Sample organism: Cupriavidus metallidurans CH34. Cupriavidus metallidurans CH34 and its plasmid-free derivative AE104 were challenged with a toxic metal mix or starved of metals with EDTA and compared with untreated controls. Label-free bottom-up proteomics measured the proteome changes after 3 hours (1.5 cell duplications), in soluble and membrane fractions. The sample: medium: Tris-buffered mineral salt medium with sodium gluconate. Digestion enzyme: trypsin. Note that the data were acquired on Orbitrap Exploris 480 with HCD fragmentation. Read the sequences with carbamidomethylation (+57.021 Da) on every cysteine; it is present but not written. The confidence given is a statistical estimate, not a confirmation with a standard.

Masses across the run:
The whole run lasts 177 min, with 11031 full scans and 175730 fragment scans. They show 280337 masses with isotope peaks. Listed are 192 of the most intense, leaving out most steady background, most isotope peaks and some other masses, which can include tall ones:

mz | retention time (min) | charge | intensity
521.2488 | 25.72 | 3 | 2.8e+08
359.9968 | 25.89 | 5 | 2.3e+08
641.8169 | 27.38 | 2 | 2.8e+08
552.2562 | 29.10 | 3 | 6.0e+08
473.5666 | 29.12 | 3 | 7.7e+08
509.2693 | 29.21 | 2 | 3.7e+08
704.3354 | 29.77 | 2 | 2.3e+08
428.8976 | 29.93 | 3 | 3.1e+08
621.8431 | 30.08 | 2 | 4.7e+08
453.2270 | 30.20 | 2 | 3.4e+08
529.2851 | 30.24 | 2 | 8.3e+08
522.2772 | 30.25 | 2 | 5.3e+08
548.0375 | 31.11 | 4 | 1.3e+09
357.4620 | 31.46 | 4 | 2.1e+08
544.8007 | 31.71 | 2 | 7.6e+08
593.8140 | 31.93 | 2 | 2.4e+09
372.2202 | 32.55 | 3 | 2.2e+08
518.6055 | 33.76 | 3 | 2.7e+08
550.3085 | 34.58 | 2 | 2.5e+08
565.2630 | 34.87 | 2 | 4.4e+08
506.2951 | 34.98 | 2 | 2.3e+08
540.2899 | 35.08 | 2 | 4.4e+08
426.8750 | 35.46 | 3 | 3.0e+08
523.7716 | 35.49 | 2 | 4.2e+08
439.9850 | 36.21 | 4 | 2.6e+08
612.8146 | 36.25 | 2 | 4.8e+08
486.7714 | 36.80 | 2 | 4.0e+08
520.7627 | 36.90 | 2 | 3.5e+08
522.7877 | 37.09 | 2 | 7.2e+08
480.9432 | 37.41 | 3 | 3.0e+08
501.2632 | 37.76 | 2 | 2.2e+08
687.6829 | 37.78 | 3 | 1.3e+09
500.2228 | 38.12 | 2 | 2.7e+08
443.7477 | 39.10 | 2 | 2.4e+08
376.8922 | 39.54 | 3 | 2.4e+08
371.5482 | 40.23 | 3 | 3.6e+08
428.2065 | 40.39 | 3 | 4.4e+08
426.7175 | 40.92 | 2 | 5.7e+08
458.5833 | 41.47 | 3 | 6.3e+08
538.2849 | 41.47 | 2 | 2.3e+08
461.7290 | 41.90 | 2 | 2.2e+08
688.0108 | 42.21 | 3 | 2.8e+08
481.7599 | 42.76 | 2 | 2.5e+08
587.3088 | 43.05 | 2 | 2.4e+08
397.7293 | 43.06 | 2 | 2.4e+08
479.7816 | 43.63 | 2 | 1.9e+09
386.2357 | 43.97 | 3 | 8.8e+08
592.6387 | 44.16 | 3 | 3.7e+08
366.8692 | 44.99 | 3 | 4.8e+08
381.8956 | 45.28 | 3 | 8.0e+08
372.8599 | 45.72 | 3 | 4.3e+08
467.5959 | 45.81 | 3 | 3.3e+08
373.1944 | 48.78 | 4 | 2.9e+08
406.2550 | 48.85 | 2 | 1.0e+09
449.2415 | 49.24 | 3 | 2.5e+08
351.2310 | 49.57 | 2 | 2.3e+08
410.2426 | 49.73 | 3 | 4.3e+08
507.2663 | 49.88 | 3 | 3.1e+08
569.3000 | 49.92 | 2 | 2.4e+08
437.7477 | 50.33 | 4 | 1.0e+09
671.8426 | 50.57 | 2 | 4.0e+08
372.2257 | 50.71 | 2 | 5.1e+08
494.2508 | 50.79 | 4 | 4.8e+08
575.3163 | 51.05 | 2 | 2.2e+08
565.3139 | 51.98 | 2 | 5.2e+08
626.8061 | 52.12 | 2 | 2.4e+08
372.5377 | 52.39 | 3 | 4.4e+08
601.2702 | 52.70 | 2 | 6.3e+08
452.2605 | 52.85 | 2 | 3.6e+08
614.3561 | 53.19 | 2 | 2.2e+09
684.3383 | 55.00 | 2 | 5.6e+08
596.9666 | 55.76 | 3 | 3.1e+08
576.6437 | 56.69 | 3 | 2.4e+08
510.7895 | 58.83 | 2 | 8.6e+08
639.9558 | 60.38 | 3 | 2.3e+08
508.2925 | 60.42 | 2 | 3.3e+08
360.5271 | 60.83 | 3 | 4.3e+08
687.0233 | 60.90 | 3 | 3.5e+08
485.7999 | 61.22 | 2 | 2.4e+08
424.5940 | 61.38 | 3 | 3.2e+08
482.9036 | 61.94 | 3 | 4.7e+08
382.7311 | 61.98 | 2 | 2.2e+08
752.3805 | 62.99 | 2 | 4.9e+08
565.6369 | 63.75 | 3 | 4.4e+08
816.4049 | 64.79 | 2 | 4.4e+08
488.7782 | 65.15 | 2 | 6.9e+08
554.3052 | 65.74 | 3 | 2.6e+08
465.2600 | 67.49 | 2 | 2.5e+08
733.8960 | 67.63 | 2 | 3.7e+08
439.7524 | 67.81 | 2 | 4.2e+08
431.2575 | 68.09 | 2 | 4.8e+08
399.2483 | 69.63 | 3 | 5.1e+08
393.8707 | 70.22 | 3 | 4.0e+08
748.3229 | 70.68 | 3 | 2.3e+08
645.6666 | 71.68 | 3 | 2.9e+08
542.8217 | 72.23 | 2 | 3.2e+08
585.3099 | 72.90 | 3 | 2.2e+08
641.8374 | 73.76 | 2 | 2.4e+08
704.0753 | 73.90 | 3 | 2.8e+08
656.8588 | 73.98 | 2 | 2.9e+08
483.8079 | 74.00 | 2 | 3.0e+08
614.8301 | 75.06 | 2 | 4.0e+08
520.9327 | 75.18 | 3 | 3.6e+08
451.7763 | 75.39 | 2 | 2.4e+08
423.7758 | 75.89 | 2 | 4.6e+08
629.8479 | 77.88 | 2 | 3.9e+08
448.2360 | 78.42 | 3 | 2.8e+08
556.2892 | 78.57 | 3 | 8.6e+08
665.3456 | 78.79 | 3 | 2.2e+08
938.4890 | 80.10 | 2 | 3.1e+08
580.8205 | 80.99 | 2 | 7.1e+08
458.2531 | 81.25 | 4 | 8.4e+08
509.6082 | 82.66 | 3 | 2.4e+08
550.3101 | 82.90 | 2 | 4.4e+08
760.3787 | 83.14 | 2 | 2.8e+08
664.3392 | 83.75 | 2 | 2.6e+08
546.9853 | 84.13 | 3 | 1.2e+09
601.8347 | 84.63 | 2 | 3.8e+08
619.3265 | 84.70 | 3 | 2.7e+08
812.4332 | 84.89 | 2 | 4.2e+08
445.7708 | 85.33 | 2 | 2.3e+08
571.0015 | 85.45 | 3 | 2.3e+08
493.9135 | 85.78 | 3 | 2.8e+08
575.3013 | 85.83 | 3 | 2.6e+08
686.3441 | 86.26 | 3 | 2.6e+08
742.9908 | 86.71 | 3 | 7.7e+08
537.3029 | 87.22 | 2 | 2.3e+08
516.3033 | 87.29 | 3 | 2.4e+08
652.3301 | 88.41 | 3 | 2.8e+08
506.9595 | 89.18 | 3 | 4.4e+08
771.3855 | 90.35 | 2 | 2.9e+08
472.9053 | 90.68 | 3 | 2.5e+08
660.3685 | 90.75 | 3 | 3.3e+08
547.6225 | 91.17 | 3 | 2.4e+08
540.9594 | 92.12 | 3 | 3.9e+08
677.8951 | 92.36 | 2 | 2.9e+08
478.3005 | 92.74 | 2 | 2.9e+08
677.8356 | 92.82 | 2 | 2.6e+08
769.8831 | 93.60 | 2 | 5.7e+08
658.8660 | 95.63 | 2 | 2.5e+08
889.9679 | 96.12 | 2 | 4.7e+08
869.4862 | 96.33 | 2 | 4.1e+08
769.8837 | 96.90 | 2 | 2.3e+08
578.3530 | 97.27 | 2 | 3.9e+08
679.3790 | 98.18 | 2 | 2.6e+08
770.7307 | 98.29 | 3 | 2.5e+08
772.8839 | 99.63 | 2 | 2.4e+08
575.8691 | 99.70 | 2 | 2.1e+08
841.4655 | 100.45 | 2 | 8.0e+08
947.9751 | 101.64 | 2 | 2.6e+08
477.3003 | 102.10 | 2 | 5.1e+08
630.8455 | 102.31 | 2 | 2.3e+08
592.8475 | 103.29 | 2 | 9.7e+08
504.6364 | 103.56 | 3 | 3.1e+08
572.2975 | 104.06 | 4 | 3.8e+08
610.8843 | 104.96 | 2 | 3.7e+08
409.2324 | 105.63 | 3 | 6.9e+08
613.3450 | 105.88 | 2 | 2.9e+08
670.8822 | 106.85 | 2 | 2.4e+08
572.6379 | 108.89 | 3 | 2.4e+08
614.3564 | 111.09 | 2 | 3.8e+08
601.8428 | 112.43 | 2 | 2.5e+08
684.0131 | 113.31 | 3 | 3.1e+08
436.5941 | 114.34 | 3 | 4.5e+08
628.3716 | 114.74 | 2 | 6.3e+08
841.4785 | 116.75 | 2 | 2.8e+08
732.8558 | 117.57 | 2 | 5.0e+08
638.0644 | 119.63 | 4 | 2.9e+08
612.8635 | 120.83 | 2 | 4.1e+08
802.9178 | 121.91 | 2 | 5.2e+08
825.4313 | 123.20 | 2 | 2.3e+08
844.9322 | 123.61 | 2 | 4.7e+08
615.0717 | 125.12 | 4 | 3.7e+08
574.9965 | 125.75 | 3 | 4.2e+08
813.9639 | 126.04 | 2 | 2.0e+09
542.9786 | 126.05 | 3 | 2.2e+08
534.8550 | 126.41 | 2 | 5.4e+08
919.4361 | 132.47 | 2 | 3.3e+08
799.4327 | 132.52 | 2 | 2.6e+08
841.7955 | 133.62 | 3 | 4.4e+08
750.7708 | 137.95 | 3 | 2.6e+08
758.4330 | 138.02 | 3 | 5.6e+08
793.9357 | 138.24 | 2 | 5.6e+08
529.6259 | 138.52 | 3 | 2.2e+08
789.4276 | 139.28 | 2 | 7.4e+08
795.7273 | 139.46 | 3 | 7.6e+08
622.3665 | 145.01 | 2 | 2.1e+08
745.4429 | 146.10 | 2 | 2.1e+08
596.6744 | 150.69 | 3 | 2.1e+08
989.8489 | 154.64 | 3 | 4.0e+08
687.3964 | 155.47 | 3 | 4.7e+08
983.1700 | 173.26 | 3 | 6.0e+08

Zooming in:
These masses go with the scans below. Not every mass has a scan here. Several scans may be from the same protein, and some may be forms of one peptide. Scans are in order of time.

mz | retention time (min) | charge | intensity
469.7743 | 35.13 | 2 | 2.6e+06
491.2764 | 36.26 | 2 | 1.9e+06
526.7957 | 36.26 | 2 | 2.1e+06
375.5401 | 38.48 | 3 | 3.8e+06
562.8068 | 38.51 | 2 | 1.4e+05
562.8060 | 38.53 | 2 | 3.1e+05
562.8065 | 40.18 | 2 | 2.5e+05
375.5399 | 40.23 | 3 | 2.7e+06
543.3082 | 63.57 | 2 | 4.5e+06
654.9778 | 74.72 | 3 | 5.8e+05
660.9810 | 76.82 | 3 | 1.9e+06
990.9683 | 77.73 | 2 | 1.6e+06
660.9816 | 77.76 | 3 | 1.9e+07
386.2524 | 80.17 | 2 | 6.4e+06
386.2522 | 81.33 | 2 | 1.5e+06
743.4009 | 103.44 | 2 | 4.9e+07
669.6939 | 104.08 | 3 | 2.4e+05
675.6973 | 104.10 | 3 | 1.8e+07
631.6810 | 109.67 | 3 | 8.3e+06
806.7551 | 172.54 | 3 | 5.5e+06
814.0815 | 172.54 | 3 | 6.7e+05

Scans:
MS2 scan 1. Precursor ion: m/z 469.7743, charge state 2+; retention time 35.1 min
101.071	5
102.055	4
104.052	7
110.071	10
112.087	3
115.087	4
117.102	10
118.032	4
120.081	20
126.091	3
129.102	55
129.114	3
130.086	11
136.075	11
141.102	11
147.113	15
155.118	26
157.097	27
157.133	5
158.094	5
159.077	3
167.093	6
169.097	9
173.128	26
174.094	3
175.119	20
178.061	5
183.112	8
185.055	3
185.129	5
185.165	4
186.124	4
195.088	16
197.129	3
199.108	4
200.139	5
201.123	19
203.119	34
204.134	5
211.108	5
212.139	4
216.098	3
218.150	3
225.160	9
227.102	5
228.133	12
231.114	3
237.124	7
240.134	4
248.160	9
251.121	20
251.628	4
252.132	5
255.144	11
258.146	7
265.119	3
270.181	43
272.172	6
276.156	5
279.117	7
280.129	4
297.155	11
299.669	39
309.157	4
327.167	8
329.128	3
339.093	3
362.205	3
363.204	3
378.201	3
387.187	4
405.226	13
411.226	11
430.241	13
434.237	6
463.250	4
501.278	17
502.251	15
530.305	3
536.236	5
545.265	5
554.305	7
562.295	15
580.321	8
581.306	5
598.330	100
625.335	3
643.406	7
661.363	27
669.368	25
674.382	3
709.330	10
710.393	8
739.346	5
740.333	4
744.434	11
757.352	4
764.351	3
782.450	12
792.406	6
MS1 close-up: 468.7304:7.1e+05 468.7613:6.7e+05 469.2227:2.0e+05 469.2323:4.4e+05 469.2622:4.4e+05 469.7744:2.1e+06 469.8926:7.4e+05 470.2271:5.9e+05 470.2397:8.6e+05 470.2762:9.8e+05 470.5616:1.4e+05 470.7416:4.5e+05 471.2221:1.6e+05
Labelled peaks: 175.119 y1 +R, 272.172 y2 +P, 430.241 y4 +GT, 501.278 y5 +A, 598.330 y6 +P, 299.669 y6²⁺, 669.368 y7 +A, 782.450 y8 +L, 157.097 b2 +GV, 270.181 b3 +L, 158.094 y1-NH3, 255.144 y2-NH3, 580.321 y6-H2O, 581.306 y6-NH3, 129.102 a2, 240.134 int(APA), 297.155 int(APAG), 327.167 int(PAGT), 112.087 imm. R-NH3, 129.114 imm. R
Proposed peptide: GVLAPAGTPR, very high
Protein: Extra-cytoplasmic Solute Receptor (bug, Q1LQ62)

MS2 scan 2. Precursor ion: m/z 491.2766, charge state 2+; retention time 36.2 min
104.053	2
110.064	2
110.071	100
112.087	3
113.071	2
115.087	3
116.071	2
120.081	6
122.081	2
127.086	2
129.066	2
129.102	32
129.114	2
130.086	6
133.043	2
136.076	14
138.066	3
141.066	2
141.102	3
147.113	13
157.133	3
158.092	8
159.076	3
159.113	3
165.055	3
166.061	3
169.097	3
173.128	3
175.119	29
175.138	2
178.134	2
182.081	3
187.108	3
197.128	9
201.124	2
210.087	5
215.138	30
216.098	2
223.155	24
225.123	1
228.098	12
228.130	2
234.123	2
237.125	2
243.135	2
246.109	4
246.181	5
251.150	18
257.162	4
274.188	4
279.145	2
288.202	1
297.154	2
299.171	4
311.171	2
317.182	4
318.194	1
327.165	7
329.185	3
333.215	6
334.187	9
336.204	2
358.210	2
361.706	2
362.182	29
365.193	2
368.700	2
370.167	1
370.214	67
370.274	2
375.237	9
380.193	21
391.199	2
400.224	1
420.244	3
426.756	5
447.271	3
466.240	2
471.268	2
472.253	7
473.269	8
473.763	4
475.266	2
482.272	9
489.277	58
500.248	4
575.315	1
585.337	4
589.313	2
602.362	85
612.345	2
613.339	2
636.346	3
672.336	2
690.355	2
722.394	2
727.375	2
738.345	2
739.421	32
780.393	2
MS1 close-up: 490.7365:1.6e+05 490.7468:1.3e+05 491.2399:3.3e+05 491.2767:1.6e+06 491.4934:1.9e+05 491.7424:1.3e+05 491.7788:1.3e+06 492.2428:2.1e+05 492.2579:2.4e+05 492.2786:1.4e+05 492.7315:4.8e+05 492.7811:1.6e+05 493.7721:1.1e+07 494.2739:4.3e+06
Labelled peaks: 175.119 y1 +R, 274.188 y2 +V, 375.237 y3 +T, 489.277 y4 +N, 602.362 y5 +I, 739.421 y6 +H, 370.214 y6²⁺, 426.756 y7²⁺ +L, 243.135 b2 +EL, 380.193 b3 +H, 158.092 y1-NH3, 257.162 y2-NH3, 358.210 y3-NH3, 471.268 y4-H2O, 472.253 y4-NH3, 585.337 y5-NH3, 722.394 y6-NH3, 225.123 b2-H2O, 362.182 b3-H2O, 475.266 b4-H2O, 589.313 b5-H2O, 690.355 b6-H2O, 215.138 a2, 482.272 prec-H2O²⁺, 173.128 int(TV-CO), 201.124 int(TV), 216.098 int(NT), 223.155 int(LH-CO), 251.150 int(LH), 311.171 int(INT-H2O), 329.185 int(INT), 365.193 int(HIN), 466.240 int(HINT), 110.071 imm. H, 112.087 imm. R-NH3, 129.114 imm. R
Proposed peptide: ELHINTVR, very high
Protein: Extra-cytoplasmic Solute Receptor (bug, Q1LQ62)

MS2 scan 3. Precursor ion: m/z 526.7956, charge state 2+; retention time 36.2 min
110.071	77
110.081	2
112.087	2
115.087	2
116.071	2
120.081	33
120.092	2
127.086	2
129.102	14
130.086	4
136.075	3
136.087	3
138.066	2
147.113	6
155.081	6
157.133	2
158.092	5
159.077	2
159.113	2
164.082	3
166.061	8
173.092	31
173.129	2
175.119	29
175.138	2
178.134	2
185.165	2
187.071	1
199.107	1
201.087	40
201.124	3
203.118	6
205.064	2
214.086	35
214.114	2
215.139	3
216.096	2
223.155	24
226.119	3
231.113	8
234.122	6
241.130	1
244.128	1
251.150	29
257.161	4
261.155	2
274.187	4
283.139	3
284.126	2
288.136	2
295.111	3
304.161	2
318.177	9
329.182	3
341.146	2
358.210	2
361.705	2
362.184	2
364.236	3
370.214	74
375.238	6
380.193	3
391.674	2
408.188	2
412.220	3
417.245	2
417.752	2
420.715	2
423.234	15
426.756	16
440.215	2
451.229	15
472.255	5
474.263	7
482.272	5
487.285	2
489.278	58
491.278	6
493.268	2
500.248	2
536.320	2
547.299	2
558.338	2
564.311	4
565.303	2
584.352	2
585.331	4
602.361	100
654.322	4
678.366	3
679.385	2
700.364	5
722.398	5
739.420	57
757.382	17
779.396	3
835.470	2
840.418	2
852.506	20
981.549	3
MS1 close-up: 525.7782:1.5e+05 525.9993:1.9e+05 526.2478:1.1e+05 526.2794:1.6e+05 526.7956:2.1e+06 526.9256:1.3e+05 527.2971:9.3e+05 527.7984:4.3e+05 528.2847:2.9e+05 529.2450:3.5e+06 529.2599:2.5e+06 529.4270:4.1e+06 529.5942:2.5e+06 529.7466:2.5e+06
Compared with scan 2, this peptide measures about 71.04 Da heavier. The two peak together, so the shorter may have broken off the longer in the ion source. Shared peaks include scan 2's y1, y2, y3, y4, y5, y6, y6²⁺ and y7²⁺. Shifted by that mass: that scan's b3 to 451.229 (b4 here).
Labelled peaks: 175.119 y1 +R, 274.187 y2 +V, 375.238 y3 +T, 489.278 y4 +N, 602.361 y5 +I, 739.420 y6 +H, 370.214 y6²⁺, 852.506 y7 +L, 426.756 y7²⁺, 981.549 y8 +E, 491.278 y8²⁺, 201.087 b2 +AE, 451.229 b4 +LH, 226.119 b4²⁺, 564.311 b5 +I, 779.396 b7 +NT, 158.092 y1-NH3, 257.161 y2-NH3, 358.210 y3-NH3, 472.255 y4-NH3, 584.352 y5-H2O, 585.331 y5-NH3, 722.398 y6-NH3, 361.705 y6-NH3²⁺, 835.470 y7-NH3, 417.752 y7-H2O²⁺, 482.272 y8-H2O²⁺, 173.092 a2, 423.234 a4, 536.320 a5, 173.129 int(TV-CO), 201.124 int(TV), 216.096 int(NT), 223.155 int(LH-CO), 251.150 int(LH), 329.182 int(INT), 362.184 int(ELH-H2O), 364.236 int(LHI), 380.193 int(ELH), 110.071 imm. H, 112.087 imm. R-NH3
Proposed peptide: AELHINTVR, very high
Protein: Extra-cytoplasmic Solute Receptor (bug, Q1LQ62)

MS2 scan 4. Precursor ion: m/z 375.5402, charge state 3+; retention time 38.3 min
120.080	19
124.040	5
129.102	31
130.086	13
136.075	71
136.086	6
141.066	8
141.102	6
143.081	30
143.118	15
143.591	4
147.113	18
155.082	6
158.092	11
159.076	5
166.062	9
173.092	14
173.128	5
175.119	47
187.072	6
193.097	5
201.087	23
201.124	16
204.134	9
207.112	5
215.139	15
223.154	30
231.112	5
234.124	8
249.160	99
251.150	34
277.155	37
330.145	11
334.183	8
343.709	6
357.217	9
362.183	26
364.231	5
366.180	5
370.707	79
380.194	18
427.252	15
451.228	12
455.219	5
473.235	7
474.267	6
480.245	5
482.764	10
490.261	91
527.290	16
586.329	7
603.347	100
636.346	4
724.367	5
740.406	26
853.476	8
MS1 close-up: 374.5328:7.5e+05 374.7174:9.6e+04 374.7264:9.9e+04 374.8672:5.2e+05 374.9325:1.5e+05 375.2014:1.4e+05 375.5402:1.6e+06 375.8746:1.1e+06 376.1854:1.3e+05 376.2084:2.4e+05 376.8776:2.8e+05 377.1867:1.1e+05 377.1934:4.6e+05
Labelled peaks: 175.119 y1 +R, 490.261 y4 +N[Deamidated]TV, 603.347 y5 +I, 740.406 y6 +H, 370.707 y6²⁺, 427.252 y7²⁺ +L, 527.290 y9²⁺ +AE, 143.081 b2 +AA, 158.092 y1-NH3, 473.235 y4-NH3, 586.329 y5-NH3, 482.764 y8-H2O²⁺, 173.092 int(AE-CO), 173.128 int(TV-CO), 201.087 int(AE), 201.124 int(TV), 223.154 int(LH-CO), 251.150 int(LH), 362.183 int(ELH-H2O), 366.180 int(HIN[Deamidated]), 380.194 int(ELH), 451.228 int(AELH)
Proposed peptide: AAELHIN[Deamidated]TVR, high
Protein: Extra-cytoplasmic Solute Receptor (bug, Q1LQ62)

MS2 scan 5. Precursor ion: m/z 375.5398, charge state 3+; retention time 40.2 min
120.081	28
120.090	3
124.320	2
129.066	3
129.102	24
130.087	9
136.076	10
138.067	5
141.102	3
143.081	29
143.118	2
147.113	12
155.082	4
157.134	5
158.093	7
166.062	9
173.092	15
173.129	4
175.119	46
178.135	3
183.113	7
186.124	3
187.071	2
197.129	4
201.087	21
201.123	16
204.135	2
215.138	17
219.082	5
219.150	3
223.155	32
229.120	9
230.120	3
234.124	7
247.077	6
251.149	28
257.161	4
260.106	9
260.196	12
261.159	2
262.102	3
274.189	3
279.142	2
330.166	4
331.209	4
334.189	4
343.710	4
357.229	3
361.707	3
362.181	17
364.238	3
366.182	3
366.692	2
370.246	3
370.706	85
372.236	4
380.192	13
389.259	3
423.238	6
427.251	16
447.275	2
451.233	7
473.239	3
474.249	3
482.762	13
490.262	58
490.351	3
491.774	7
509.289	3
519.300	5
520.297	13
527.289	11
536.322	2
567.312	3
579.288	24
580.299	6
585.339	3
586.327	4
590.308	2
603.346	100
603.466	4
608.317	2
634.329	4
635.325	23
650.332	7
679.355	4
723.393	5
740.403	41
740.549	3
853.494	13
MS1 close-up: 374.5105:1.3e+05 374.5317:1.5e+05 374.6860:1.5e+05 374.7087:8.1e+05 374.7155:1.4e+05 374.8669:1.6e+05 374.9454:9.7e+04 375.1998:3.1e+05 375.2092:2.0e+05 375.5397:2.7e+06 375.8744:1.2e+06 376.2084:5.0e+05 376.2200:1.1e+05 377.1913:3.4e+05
Same precursor as scan 4, but 2 min later. Recurring here: that scan's b2, y1, y4, y5, y6, y6²⁺, y7²⁺ and y9²⁺.
Labelled peaks: 175.119 y1 +R, 274.189 y2 +V, 490.262 y4 +N[Deamidated]T, 603.346 y5 +I, 740.403 y6 +H, 370.706 y6²⁺, 853.494 y7 +L, 427.251 y7²⁺, 491.774 y8²⁺ +E, 527.289 y9²⁺ +A, 143.081 b2 +AA, 158.093 y1-NH3, 257.161 y2-NH3, 357.229 y3-H2O, 473.239 y4-NH3, 585.339 y5-H2O, 586.327 y5-NH3, 361.707 y6-H2O²⁺, 482.762 y8-H2O²⁺, 366.692 b7-H2O²⁺, 173.092 int(AE-CO), 173.129 int(TV-CO), 183.113 int(TV-H2O), 201.087 int(AE), 201.123 int(TV), 223.155 int(LH-CO), 229.120 int(IN[Deamidated]), 251.149 int(LH), 330.166 int(IN[Deamidated]T), 362.181 int(ELH-H2O), 380.192 int(ELH), 451.233 int(AELH)
Proposed peptide: AAELHIN[Deamidated]TVR, high
Protein: Extra-cytoplasmic Solute Receptor (bug, Q1LQ62)

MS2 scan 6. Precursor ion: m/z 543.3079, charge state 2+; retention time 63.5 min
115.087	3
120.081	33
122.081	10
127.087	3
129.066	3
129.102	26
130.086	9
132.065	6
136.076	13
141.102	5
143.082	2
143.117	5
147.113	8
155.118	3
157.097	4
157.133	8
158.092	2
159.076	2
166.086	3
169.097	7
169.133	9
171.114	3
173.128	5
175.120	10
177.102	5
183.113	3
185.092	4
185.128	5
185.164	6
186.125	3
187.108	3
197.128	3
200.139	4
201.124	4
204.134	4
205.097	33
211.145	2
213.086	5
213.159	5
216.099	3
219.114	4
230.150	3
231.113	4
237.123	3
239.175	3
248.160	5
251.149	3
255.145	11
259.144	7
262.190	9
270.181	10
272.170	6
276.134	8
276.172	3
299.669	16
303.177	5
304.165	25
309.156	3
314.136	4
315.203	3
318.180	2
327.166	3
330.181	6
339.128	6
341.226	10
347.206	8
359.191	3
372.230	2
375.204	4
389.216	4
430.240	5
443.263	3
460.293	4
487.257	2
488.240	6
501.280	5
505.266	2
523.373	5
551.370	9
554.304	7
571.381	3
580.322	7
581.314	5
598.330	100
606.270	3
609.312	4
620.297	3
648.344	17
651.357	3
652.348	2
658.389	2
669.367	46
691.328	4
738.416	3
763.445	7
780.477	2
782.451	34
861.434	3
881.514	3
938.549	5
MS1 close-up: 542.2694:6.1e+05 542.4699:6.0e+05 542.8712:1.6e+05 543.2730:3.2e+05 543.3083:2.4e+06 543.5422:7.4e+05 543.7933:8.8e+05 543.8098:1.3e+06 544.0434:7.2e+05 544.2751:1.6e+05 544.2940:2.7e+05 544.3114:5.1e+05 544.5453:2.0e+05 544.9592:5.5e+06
Against scan 1, the neutral mass is about 147.07 Da heavier. Recurring here: that scan's y1, y2, y4, y5, y6, y6²⁺, y7 and y8. Moved by the same mass: that scan's b2 to 304.165 (b3 here).
Labelled peaks: 175.120 y1 +R, 272.170 y2 +P, 430.240 y4 +GT, 501.280 y5 +A, 598.330 y6 +P, 299.669 y6²⁺, 669.367 y7 +A, 782.451 y8 +L, 881.514 y9 +V, 938.549 y10 +G, 205.097 b2 +FG, 304.165 b3 +V, 158.092 y1-NH3, 255.145 y2-NH3, 580.322 y6-H2O, 651.357 y7-H2O, 177.102 a2, 276.172 a3, 129.066 int(AG), 129.102 int(GV-CO), 141.102 int(AP-CO), 157.097 int(GV), 157.133 int(LA-CO), 159.076 int(GT), 169.097 int(AP), 185.128 int(LA), 185.164 int(VL-CO), 213.159 int(VL), 270.181 int(GVL), 327.166 int(PAGT), 120.081 imm. F
Proposed peptide: FGVLAPAGTPR, very high
Protein: Extra-cytoplasmic Solute Receptor (bug, Q1LQ62)

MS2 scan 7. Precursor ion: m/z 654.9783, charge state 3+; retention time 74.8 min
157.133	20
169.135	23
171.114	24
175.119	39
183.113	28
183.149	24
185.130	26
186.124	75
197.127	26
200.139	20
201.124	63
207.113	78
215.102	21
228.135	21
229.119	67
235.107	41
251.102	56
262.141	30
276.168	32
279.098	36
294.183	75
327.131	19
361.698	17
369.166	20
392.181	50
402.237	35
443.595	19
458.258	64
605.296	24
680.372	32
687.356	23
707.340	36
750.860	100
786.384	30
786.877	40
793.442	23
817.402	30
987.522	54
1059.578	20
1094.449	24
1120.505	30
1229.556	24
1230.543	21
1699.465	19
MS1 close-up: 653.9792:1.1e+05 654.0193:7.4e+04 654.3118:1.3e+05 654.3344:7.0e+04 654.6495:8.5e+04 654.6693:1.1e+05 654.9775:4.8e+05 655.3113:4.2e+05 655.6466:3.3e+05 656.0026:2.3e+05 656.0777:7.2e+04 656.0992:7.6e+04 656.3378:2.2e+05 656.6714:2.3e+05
Labelled peaks: 294.183 y2 +FK, 680.372 y6, 793.442 y7 +L, 987.522 y9 +GH, 707.340 y15²⁺, 750.860 y16²⁺ +S, 786.384 y17²⁺ +A, 229.119 b2 +LD, 392.181 b3 +Y, 201.124 a2
Proposed peptide: LDYASGGN[Ammonia-loss]GSAGHLSGELFK, very low
Protein: Extra-cytoplasmic Solute Receptor (bug, Q1LQ62), if the peptide is right

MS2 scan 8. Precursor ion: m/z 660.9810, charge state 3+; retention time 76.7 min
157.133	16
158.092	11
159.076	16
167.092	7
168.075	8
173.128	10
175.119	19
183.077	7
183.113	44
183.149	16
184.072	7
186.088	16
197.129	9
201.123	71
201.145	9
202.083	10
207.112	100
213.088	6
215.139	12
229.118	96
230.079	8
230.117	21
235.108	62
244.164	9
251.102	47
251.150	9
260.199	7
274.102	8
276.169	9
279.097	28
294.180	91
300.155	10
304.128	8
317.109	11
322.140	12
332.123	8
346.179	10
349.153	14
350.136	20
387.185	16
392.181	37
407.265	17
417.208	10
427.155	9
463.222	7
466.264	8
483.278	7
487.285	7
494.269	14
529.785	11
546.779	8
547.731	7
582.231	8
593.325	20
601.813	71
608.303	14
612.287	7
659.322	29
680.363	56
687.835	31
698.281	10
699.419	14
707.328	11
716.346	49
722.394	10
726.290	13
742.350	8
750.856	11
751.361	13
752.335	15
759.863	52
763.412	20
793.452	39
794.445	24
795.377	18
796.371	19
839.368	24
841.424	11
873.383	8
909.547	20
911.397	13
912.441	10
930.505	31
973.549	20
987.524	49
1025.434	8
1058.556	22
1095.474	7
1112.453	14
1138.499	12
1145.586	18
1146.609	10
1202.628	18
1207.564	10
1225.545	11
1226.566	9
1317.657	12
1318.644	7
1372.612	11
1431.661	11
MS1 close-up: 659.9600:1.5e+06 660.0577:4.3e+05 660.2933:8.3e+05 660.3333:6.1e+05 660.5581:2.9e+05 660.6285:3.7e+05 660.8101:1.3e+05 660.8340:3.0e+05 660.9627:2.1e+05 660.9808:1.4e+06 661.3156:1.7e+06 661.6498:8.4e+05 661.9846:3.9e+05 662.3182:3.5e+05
Labelled peaks: 294.180 y2 +FK, 407.265 y3 +L, 593.325 y5 +GE, 680.363 y6 +S, 793.452 y7 +L, 930.505 y8 +H, 987.524 y9 +G, 494.269 y9²⁺, 1058.556 y10 +A, 529.785 y10²⁺, 1145.586 y11 +S, 1202.628 y12 +G, 601.813 y12²⁺, 1317.657 y13 +N[Deamidated], 659.322 y13²⁺, 687.835 y14²⁺ +G, 1431.661 y15 +G, 716.346 y15²⁺, 759.863 y16²⁺ +S, 795.377 y17²⁺ +A, 229.118 b2 +LD, 392.181 b3 +Y, 463.222 b4 +A, 276.169 y2-H2O, 707.328 y15-H2O²⁺, 750.856 y16-H2O²⁺, 751.361 y16-NH3²⁺, 201.123 a2, 159.076 int(AS), 184.072 int(SGG-H2O), 202.083 int(SGG), 207.112 int(YA-CO), 230.079 int(GGN[Deamidated]), 235.108 int(YA), 251.102 int(DY-CO), 251.150 int(HL), 274.102 int(SGE), 279.097 int(DY), 300.155 int(GEL), 304.128 int(YAS-H2O), 317.109 int(SGGN[Deamidated]), 322.140 int(YAS), 350.136 int(DYA), 387.185 int(LSGE)
Proposed peptide: LDYASGGN[Deamidated]GSAGHLSGELFK, very high
Protein: Extra-cytoplasmic Solute Receptor (bug, Q1LQ62)

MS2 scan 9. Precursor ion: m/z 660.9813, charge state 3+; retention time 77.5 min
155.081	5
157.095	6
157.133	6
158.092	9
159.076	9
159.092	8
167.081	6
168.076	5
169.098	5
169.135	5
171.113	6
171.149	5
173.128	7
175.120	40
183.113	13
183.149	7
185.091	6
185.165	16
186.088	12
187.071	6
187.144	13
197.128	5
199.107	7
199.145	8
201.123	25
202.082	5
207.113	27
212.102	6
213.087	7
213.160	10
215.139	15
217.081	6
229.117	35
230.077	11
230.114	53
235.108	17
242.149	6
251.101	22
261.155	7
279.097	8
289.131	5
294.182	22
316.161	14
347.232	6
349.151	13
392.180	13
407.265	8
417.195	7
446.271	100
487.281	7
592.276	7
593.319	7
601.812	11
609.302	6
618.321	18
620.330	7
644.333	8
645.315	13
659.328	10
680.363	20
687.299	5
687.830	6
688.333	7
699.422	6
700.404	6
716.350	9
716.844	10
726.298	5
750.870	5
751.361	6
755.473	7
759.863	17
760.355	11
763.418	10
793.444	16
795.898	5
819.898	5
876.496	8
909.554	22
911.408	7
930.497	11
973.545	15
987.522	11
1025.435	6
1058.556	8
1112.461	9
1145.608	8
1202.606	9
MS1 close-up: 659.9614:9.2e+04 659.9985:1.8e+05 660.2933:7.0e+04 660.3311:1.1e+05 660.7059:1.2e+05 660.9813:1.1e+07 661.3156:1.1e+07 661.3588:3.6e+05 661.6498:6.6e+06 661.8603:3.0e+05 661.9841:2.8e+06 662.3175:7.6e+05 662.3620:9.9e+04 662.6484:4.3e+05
Same precursor as scan 8. Recurring here: that scan's y10, y11, y12, y12²⁺, y13²⁺, y14²⁺, y15²⁺ and y16²⁺.
Labelled peaks: 294.182 y2 +FK, 407.265 y3 +L, 593.319 y5 +GE, 680.363 y6 +S, 793.444 y7 +L, 930.497 y8 +H, 987.522 y9 +G, 1058.556 y10 +A, 1145.608 y11 +S, 1202.606 y12 +G, 601.812 y12²⁺, 659.328 y13²⁺ +N[Deamidated], 687.830 y14²⁺ +G, 716.350 y15²⁺ +G, 759.863 y16²⁺ +S, 229.117 b2 +LD, 392.180 b3 +Y, 750.870 y16-H2O²⁺, 751.361 y16-NH3²⁺, 201.123 a2, 202.082 int(SGG), 230.077 int(GGN[Deamidated]), 688.333 y14²⁺ M+1
Proposed peptide: LDYASGGN[Deamidated]GSAGHLSGELFK, very high
Protein: Extra-cytoplasmic Solute Receptor (bug, Q1LQ62)

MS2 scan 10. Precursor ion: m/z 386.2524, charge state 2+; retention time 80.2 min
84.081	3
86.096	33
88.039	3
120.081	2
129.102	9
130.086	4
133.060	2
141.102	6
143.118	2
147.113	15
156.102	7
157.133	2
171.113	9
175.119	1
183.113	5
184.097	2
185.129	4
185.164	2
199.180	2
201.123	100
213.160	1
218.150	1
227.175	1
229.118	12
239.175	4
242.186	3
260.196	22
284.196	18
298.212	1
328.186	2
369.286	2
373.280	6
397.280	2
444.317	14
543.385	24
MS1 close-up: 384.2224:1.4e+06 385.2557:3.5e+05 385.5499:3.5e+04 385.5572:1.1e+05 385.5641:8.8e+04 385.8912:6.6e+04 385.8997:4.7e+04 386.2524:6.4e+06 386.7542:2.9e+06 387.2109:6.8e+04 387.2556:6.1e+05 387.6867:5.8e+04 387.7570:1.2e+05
Labelled peaks: 147.113 y1 +K, 260.196 y2 +L, 373.280 y3 +I, 444.317 y4 +A, 543.385 y5 +V, 229.118 b2 +DI, 328.186 b3 +V, 129.102 y1-H2O, 130.086 y1-NH3, 242.186 y2-H2O, 88.039 a1, 201.123 a2, 143.118 int(VA-CO), 157.133 int(AI-CO), 171.113 int(VA), 185.129 int(AI), 185.164 int(IV-CO), 199.180 int(IL-CO), 213.160 int(IV), 227.175 int(IL), 284.196 int(IVA), 298.212 int(AIL), 397.280 int(IVAI), 84.081 imm. K-NH3, 86.096 imm. L/I
Proposed peptide: DIVAILK, very high
Protein: Extra-cytoplasmic Solute Receptor (bug, Q1LQ62)

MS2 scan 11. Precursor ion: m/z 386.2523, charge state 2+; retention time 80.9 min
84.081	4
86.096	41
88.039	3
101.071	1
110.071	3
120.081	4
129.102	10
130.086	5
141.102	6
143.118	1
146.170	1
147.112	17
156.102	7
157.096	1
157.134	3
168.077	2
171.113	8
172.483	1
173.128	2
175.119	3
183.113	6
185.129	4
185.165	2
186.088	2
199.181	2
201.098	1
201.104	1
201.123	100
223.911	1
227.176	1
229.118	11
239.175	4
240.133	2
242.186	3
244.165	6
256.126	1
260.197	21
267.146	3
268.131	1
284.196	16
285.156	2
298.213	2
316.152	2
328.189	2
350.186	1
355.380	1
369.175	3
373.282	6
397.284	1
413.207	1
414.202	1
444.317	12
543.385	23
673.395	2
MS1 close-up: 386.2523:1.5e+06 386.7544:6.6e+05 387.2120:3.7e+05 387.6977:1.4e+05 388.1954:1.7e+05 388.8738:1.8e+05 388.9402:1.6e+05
The same precursor as scan 10. Recurring here: scan 10's b2, b3, y1, y2, y3, y4 and y5.
Labelled peaks: 147.112 y1 +K, 260.197 y2 +L, 373.282 y3 +I, 444.317 y4 +A, 543.385 y5 +V, 229.118 b2 +DI, 328.189 b3 +V, 129.102 y1-H2O, 130.086 y1-NH3, 242.186 y2-H2O, 88.039 a1, 201.123 a2, 143.118 int(VA-CO), 157.134 int(AI-CO), 171.113 int(VA), 185.129 int(AI), 199.181 int(IL-CO), 227.176 int(IL), 284.196 int(IVA), 298.213 int(AIL), 84.081 imm. K-NH3, 86.096 imm. L/I
Proposed peptide: DIVAILK, very high
Protein: Extra-cytoplasmic Solute Receptor (bug, Q1LQ62)

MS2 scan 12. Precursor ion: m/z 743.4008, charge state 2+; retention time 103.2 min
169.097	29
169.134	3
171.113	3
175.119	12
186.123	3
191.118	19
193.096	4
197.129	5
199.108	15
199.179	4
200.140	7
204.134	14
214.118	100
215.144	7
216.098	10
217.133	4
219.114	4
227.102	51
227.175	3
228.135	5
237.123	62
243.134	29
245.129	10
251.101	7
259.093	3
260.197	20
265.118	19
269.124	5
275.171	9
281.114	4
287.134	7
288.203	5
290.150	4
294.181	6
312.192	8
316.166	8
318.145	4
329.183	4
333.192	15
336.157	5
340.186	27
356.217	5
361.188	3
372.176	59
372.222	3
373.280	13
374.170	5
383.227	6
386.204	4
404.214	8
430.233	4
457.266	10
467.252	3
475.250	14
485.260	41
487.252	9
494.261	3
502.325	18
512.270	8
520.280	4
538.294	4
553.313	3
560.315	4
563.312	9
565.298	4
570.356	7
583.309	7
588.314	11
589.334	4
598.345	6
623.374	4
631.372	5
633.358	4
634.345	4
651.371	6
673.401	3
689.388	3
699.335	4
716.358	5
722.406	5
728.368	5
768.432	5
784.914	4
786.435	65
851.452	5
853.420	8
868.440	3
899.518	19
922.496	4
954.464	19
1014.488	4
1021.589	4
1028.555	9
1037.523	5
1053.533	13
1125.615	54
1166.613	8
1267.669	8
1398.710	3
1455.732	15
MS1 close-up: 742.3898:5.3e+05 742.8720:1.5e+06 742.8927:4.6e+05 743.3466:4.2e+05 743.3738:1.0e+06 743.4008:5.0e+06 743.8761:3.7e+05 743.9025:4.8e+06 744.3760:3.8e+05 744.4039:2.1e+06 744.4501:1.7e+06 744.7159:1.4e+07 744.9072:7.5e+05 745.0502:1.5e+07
Labelled peaks: 204.134 y2 +GK, 275.171 y3 +A, 404.214 y4 +E, 475.250 y5 +A, 689.388 y7 +TI, 786.435 y8 +P, 899.518 y9 +L, 1028.555 y10 +E, 1125.615 y11 +P, 563.312 y11²⁺, 214.118 b3 +AAA, 361.188 b4 +F, 386.204 y4-H2O, 768.432 y8-H2O, 186.123 a3, 333.192 a4, 290.150 int(AAF), 294.181 int(LPT-H2O), 312.192 int(LPT), 316.166 int(AFP), 340.186 int(PEL), 374.170 int(FPE), 383.227 int(PTIA), 487.252 int(FPEL), 512.270 int(PTIAE), 583.309 int(PTIAEA), 651.371 int(PELPTI)
Proposed peptide: AAAFPELPTIAEAGK, very high
Protein: Extra-cytoplasmic Solute Receptor (bug, Q1LQ62)

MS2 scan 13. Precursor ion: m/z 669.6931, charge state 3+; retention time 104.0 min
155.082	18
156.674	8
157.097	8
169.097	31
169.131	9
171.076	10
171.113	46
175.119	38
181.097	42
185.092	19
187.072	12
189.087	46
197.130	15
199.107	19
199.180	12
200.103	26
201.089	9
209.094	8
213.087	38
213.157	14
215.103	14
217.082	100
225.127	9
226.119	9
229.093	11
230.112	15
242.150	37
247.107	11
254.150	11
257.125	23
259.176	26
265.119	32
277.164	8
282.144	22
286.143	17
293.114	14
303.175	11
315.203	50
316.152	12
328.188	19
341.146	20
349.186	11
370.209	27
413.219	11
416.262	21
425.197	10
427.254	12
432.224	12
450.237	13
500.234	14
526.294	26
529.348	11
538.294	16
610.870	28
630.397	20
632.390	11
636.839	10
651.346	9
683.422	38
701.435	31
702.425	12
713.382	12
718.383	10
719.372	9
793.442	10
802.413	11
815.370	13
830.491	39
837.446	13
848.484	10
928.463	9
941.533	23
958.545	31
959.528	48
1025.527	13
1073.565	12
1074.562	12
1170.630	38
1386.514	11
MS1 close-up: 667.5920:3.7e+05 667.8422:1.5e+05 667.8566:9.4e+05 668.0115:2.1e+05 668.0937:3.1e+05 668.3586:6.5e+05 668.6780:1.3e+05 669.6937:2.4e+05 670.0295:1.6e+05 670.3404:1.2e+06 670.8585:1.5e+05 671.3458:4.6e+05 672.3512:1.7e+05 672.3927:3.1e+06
Labelled peaks: no ion series assigned
Proposed peptide: no confident match

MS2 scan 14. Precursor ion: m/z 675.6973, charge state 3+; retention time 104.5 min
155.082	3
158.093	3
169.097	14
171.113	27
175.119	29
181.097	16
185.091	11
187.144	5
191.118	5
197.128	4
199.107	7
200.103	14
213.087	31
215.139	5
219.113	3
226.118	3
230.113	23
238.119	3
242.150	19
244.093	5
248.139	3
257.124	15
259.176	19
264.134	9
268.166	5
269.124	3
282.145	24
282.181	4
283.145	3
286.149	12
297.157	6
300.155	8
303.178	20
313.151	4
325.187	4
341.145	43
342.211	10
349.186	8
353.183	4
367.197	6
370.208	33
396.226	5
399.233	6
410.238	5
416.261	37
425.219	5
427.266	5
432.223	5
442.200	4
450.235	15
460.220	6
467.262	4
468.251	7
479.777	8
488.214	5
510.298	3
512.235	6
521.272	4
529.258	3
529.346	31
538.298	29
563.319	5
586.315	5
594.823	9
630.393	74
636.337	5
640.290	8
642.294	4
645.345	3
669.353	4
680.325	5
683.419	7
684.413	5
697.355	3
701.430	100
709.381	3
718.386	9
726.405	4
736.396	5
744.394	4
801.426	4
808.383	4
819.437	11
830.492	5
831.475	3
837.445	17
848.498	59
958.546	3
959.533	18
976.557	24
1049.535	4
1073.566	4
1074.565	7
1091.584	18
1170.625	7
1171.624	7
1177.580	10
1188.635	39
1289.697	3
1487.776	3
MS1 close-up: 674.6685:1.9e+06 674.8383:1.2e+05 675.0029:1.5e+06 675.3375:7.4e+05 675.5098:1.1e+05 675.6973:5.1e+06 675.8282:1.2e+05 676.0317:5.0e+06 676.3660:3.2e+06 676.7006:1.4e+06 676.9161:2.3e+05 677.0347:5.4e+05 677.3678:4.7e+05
Labelled peaks: 175.119 y1 +R, 303.178 y2 +Q, 416.261 y3 +I, 529.346 y4 +L, 630.393 y5 +T, 701.430 y6 +A, 848.498 y7 +F, 976.557 y8 +Q, 1091.584 y9 +D, 1188.635 y10 +P, 594.823 y10²⁺, 645.345 y11²⁺ +T, 1487.776 y13 +PT, 744.394 y13²⁺, 171.113 b2 +IG, 242.150 b3 +A, 370.208 b4 +Q, 467.262 b5 +P, 538.298 b6 +A, 736.396 b8 +PT, 837.445 b9 +T, 1049.535 b11 +PD, 1177.580 b12 +Q, 158.093 y1-NH3, 286.149 y2-NH3, 399.233 y3-NH3, 683.419 y6-H2O, 342.211 y6-H2O²⁺, 830.492 y7-H2O, 831.475 y7-NH3, 958.546 y8-H2O, 959.533 y8-NH3, 479.777 y8-H2O²⁺, 1073.566 y9-H2O, 1074.565 y9-NH3, 1170.625 y10-H2O, 636.337 y11-H2O²⁺, 353.183 b4-NH3, 450.235 b5-NH3, 521.272 b6-NH3, 718.386 b8-H2O, 819.437 b9-H2O, 169.097 int(PA), 181.097 int(PT-H2O), 185.091 int(PD-CO), 187.144 int(TL-CO), 191.118 int(FA-CO), 197.128 int(TL-H2O), 199.107 int(PT), 200.103 int(AQ), 213.087 int(PD), 215.139 int(TL), 219.113 int(FA), 226.118 int(QP), 244.093 int(DQ), 257.124 int(GAQ), 282.145 int(PTT-H2O), 297.157 int(AQP), 300.155 int(PTT), 341.145 int(PDQ), 367.197 int(PAPT), 488.214 int(PDQF), 512.235 int(PTTPD), 640.290 int(PTTPDQ), 1171.624 y10-H2O M+1
Proposed peptide: IGAQPAPTTPDQFATLIQR, very high
Protein: Extra-cytoplasmic Solute Receptor (bug, Q1LQ62)

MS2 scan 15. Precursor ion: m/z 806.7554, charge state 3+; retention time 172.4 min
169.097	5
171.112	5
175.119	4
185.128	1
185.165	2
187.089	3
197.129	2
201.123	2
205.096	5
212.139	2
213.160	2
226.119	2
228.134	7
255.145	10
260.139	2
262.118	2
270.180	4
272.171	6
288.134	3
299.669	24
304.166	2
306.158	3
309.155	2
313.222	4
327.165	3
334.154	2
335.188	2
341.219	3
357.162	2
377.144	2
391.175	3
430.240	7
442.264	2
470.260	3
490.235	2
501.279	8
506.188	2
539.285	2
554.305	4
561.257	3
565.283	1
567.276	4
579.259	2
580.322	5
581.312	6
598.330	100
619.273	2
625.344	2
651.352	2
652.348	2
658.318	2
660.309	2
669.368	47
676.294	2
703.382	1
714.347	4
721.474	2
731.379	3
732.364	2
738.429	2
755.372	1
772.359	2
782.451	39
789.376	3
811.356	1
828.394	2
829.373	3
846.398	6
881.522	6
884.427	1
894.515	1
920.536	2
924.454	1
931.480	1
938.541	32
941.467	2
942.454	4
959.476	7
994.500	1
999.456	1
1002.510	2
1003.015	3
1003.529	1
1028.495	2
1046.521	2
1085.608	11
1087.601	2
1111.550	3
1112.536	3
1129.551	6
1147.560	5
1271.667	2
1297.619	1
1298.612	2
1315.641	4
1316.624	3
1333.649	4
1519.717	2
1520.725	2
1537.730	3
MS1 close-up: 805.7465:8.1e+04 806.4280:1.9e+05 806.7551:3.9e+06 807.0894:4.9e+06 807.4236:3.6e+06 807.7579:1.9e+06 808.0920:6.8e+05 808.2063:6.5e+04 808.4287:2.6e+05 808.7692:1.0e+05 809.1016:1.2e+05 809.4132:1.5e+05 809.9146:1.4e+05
Relative to scan 6, this peptide measures about 1332.64 Da heavier. Recurring here: scan 6's y4, y5, y6, y6²⁺, y7, y8, y9 and y10. Shifted by that mass: that scan's b2 to 1537.730 (b14 here).
Labelled peaks: 175.119 y1 +R, 272.171 y2 +P, 430.240 y4 +GT, 501.279 y5 +A, 598.330 y6 +P, 299.669 y6²⁺, 669.368 y7 +A, 335.188 y7²⁺, 782.451 y8 +L, 881.522 y9 +V, 938.541 y10 +G, 1085.608 y11 +F, 171.112 b2 +GL, 228.134 b3 +G, 341.219 b4 +L, 470.260 b5 +E, 731.379 b7 +NF, 846.398 b8 +D, 959.476 b9 +I, 1046.521 b10 +S, 1147.560 b11 +T, 1333.649 b12 +W, 1537.730 b14 +FG, 255.145 y2-NH3, 580.322 y6-H2O, 651.352 y7-H2O, 920.536 y10-H2O, 567.276 b6-NH3, 714.347 b7-NH3, 828.394 b8-H2O, 829.373 b8-NH3, 941.467 b9-H2O, 942.454 b9-NH3, 1028.495 b10-H2O, 1129.551 b11-H2O, 1315.641 b12-H2O, 1316.624 b12-NH3, 1519.717 b14-H2O, 313.222 a4, 442.264 a5, 169.097 int(AP), 185.128 int(LA), 185.165 int(VL-CO), 201.123 int(IS), 205.096 int(FG), 213.160 int(VL), 226.119 int(PAG), 260.139 int(TW-CO), 262.118 int(NF), 270.180 int(GVL), 288.134 int(TW), 304.166 int(FGV), 306.158 int(WF-CO), 327.165 int(PAGT), 334.154 int(WF), 377.144 int(NFD), 391.175 int(WFG), 506.188 int(ENFD), 1520.725 b14-H2O M+1
Proposed peptide: GLGLENFDISTWFGVLAPAGTPR, very high
Protein: Extra-cytoplasmic Solute Receptor (bug, Q1LQ62)

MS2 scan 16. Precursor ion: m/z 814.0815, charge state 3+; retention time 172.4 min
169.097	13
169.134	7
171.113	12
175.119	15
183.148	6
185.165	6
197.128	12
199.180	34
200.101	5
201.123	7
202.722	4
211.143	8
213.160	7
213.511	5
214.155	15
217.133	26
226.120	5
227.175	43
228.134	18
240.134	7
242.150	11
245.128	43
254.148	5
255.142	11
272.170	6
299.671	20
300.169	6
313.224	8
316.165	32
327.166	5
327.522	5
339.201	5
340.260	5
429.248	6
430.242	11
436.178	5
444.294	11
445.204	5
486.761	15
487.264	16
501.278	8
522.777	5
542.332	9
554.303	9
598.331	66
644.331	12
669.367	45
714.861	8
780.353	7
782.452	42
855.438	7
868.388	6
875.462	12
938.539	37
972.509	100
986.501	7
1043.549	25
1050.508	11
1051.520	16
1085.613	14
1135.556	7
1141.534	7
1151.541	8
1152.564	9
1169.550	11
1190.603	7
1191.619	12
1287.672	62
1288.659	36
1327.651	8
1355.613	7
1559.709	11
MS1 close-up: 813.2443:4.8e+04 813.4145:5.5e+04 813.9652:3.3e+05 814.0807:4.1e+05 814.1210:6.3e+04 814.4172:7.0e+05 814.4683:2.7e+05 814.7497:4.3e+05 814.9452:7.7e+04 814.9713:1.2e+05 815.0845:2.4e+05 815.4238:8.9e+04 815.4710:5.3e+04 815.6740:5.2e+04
Relative to scan 15, this peptide measures about 21.98 Da heavier. Shared peaks include scan 15's y4, y5, y6, y6²⁺, y7, y8, y10 and y11. Moved by the same mass: scan 15's b8 to 868.388, b11 to 1169.550, b12 to 1355.613, b14 to 1559.709.
Labelled peaks: 175.119 y1 +R, 272.170 y2 +P, 430.242 y4 +GT, 501.278 y5 +A, 598.331 y6 +P, 299.671 y6²⁺, 669.367 y7 +A, 782.452 y8 +L, 938.539 y10 +GV, 1085.613 y11 +F, 855.438 y16²⁺, 1050.508 y19²⁺ +ENF, 1135.556 y21²⁺ +GL, 171.113 b2 +GL, 228.134 b3 +G, 868.388 b8, 1169.550 b11 +IST, 1355.613 b12 +W, 1559.709 b14 +FG, 255.142 y2-NH3, 1151.541 b11-H2O, 226.120 int(PAG), 240.134 int(APA), 327.166 int(PAGT)
Proposed peptide: GLGLENFDISTWFGVLAPAGTPR plus a sodium ion in place of a proton (+21.982 Da), site not determined, high
Protein: Extra-cytoplasmic Solute Receptor (bug, Q1LQ62)

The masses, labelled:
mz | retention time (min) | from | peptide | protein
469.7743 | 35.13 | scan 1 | GVLAPAGTPR | bug
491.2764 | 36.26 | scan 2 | ELHINTVR | bug
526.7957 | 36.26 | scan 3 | AELHINTVR | bug
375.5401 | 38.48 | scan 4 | AAELHIN[Deamidated]TVR | bug
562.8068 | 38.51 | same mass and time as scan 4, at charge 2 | AAELHIN[Deamidated]TVR | bug
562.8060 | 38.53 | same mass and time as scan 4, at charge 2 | AAELHIN[Deamidated]TVR | bug
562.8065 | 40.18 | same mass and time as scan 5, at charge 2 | AAELHIN[Deamidated]TVR | bug
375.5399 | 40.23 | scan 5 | AAELHIN[Deamidated]TVR | bug
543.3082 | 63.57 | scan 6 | FGVLAPAGTPR | bug
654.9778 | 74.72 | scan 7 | LDYASGGN[Ammonia-loss]GSAGHLSGELFK (only a guess) | bug, if the peptide is right
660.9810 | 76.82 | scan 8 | LDYASGGN[Deamidated]GSAGHLSGELFK | bug
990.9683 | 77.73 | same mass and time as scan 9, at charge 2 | LDYASGGN[Deamidated]GSAGHLSGELFK | bug
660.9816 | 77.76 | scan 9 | LDYASGGN[Deamidated]GSAGHLSGELFK | bug
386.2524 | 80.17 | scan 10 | DIVAILK | bug
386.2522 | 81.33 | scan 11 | DIVAILK | bug
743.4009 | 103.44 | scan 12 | AAAFPELPTIAEAGK | bug
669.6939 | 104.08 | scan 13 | not assigned | -
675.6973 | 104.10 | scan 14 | IGAQPAPTTPDQFATLIQR | bug
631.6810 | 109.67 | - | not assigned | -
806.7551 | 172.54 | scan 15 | GLGLENFDISTWFGVLAPAGTPR | bug
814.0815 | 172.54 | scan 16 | GLGLENFDISTWFGVLAPAGTPR + a sodium ion in place of a proton (+21.982 Da) (site open) | bug

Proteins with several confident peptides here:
- Scans 1, 2, 3, 4, 5, 6, 8, 9, 10, 11, 12, 14, 15 and 16: 10 peptides of Extra-cytoplasmic Solute Receptor (bug, Q1LQ62). These scans cover residues 139-148, 161-180, 237-274, 283-289 and 300-318 of its 335 residues. Scan 7 may belong here too.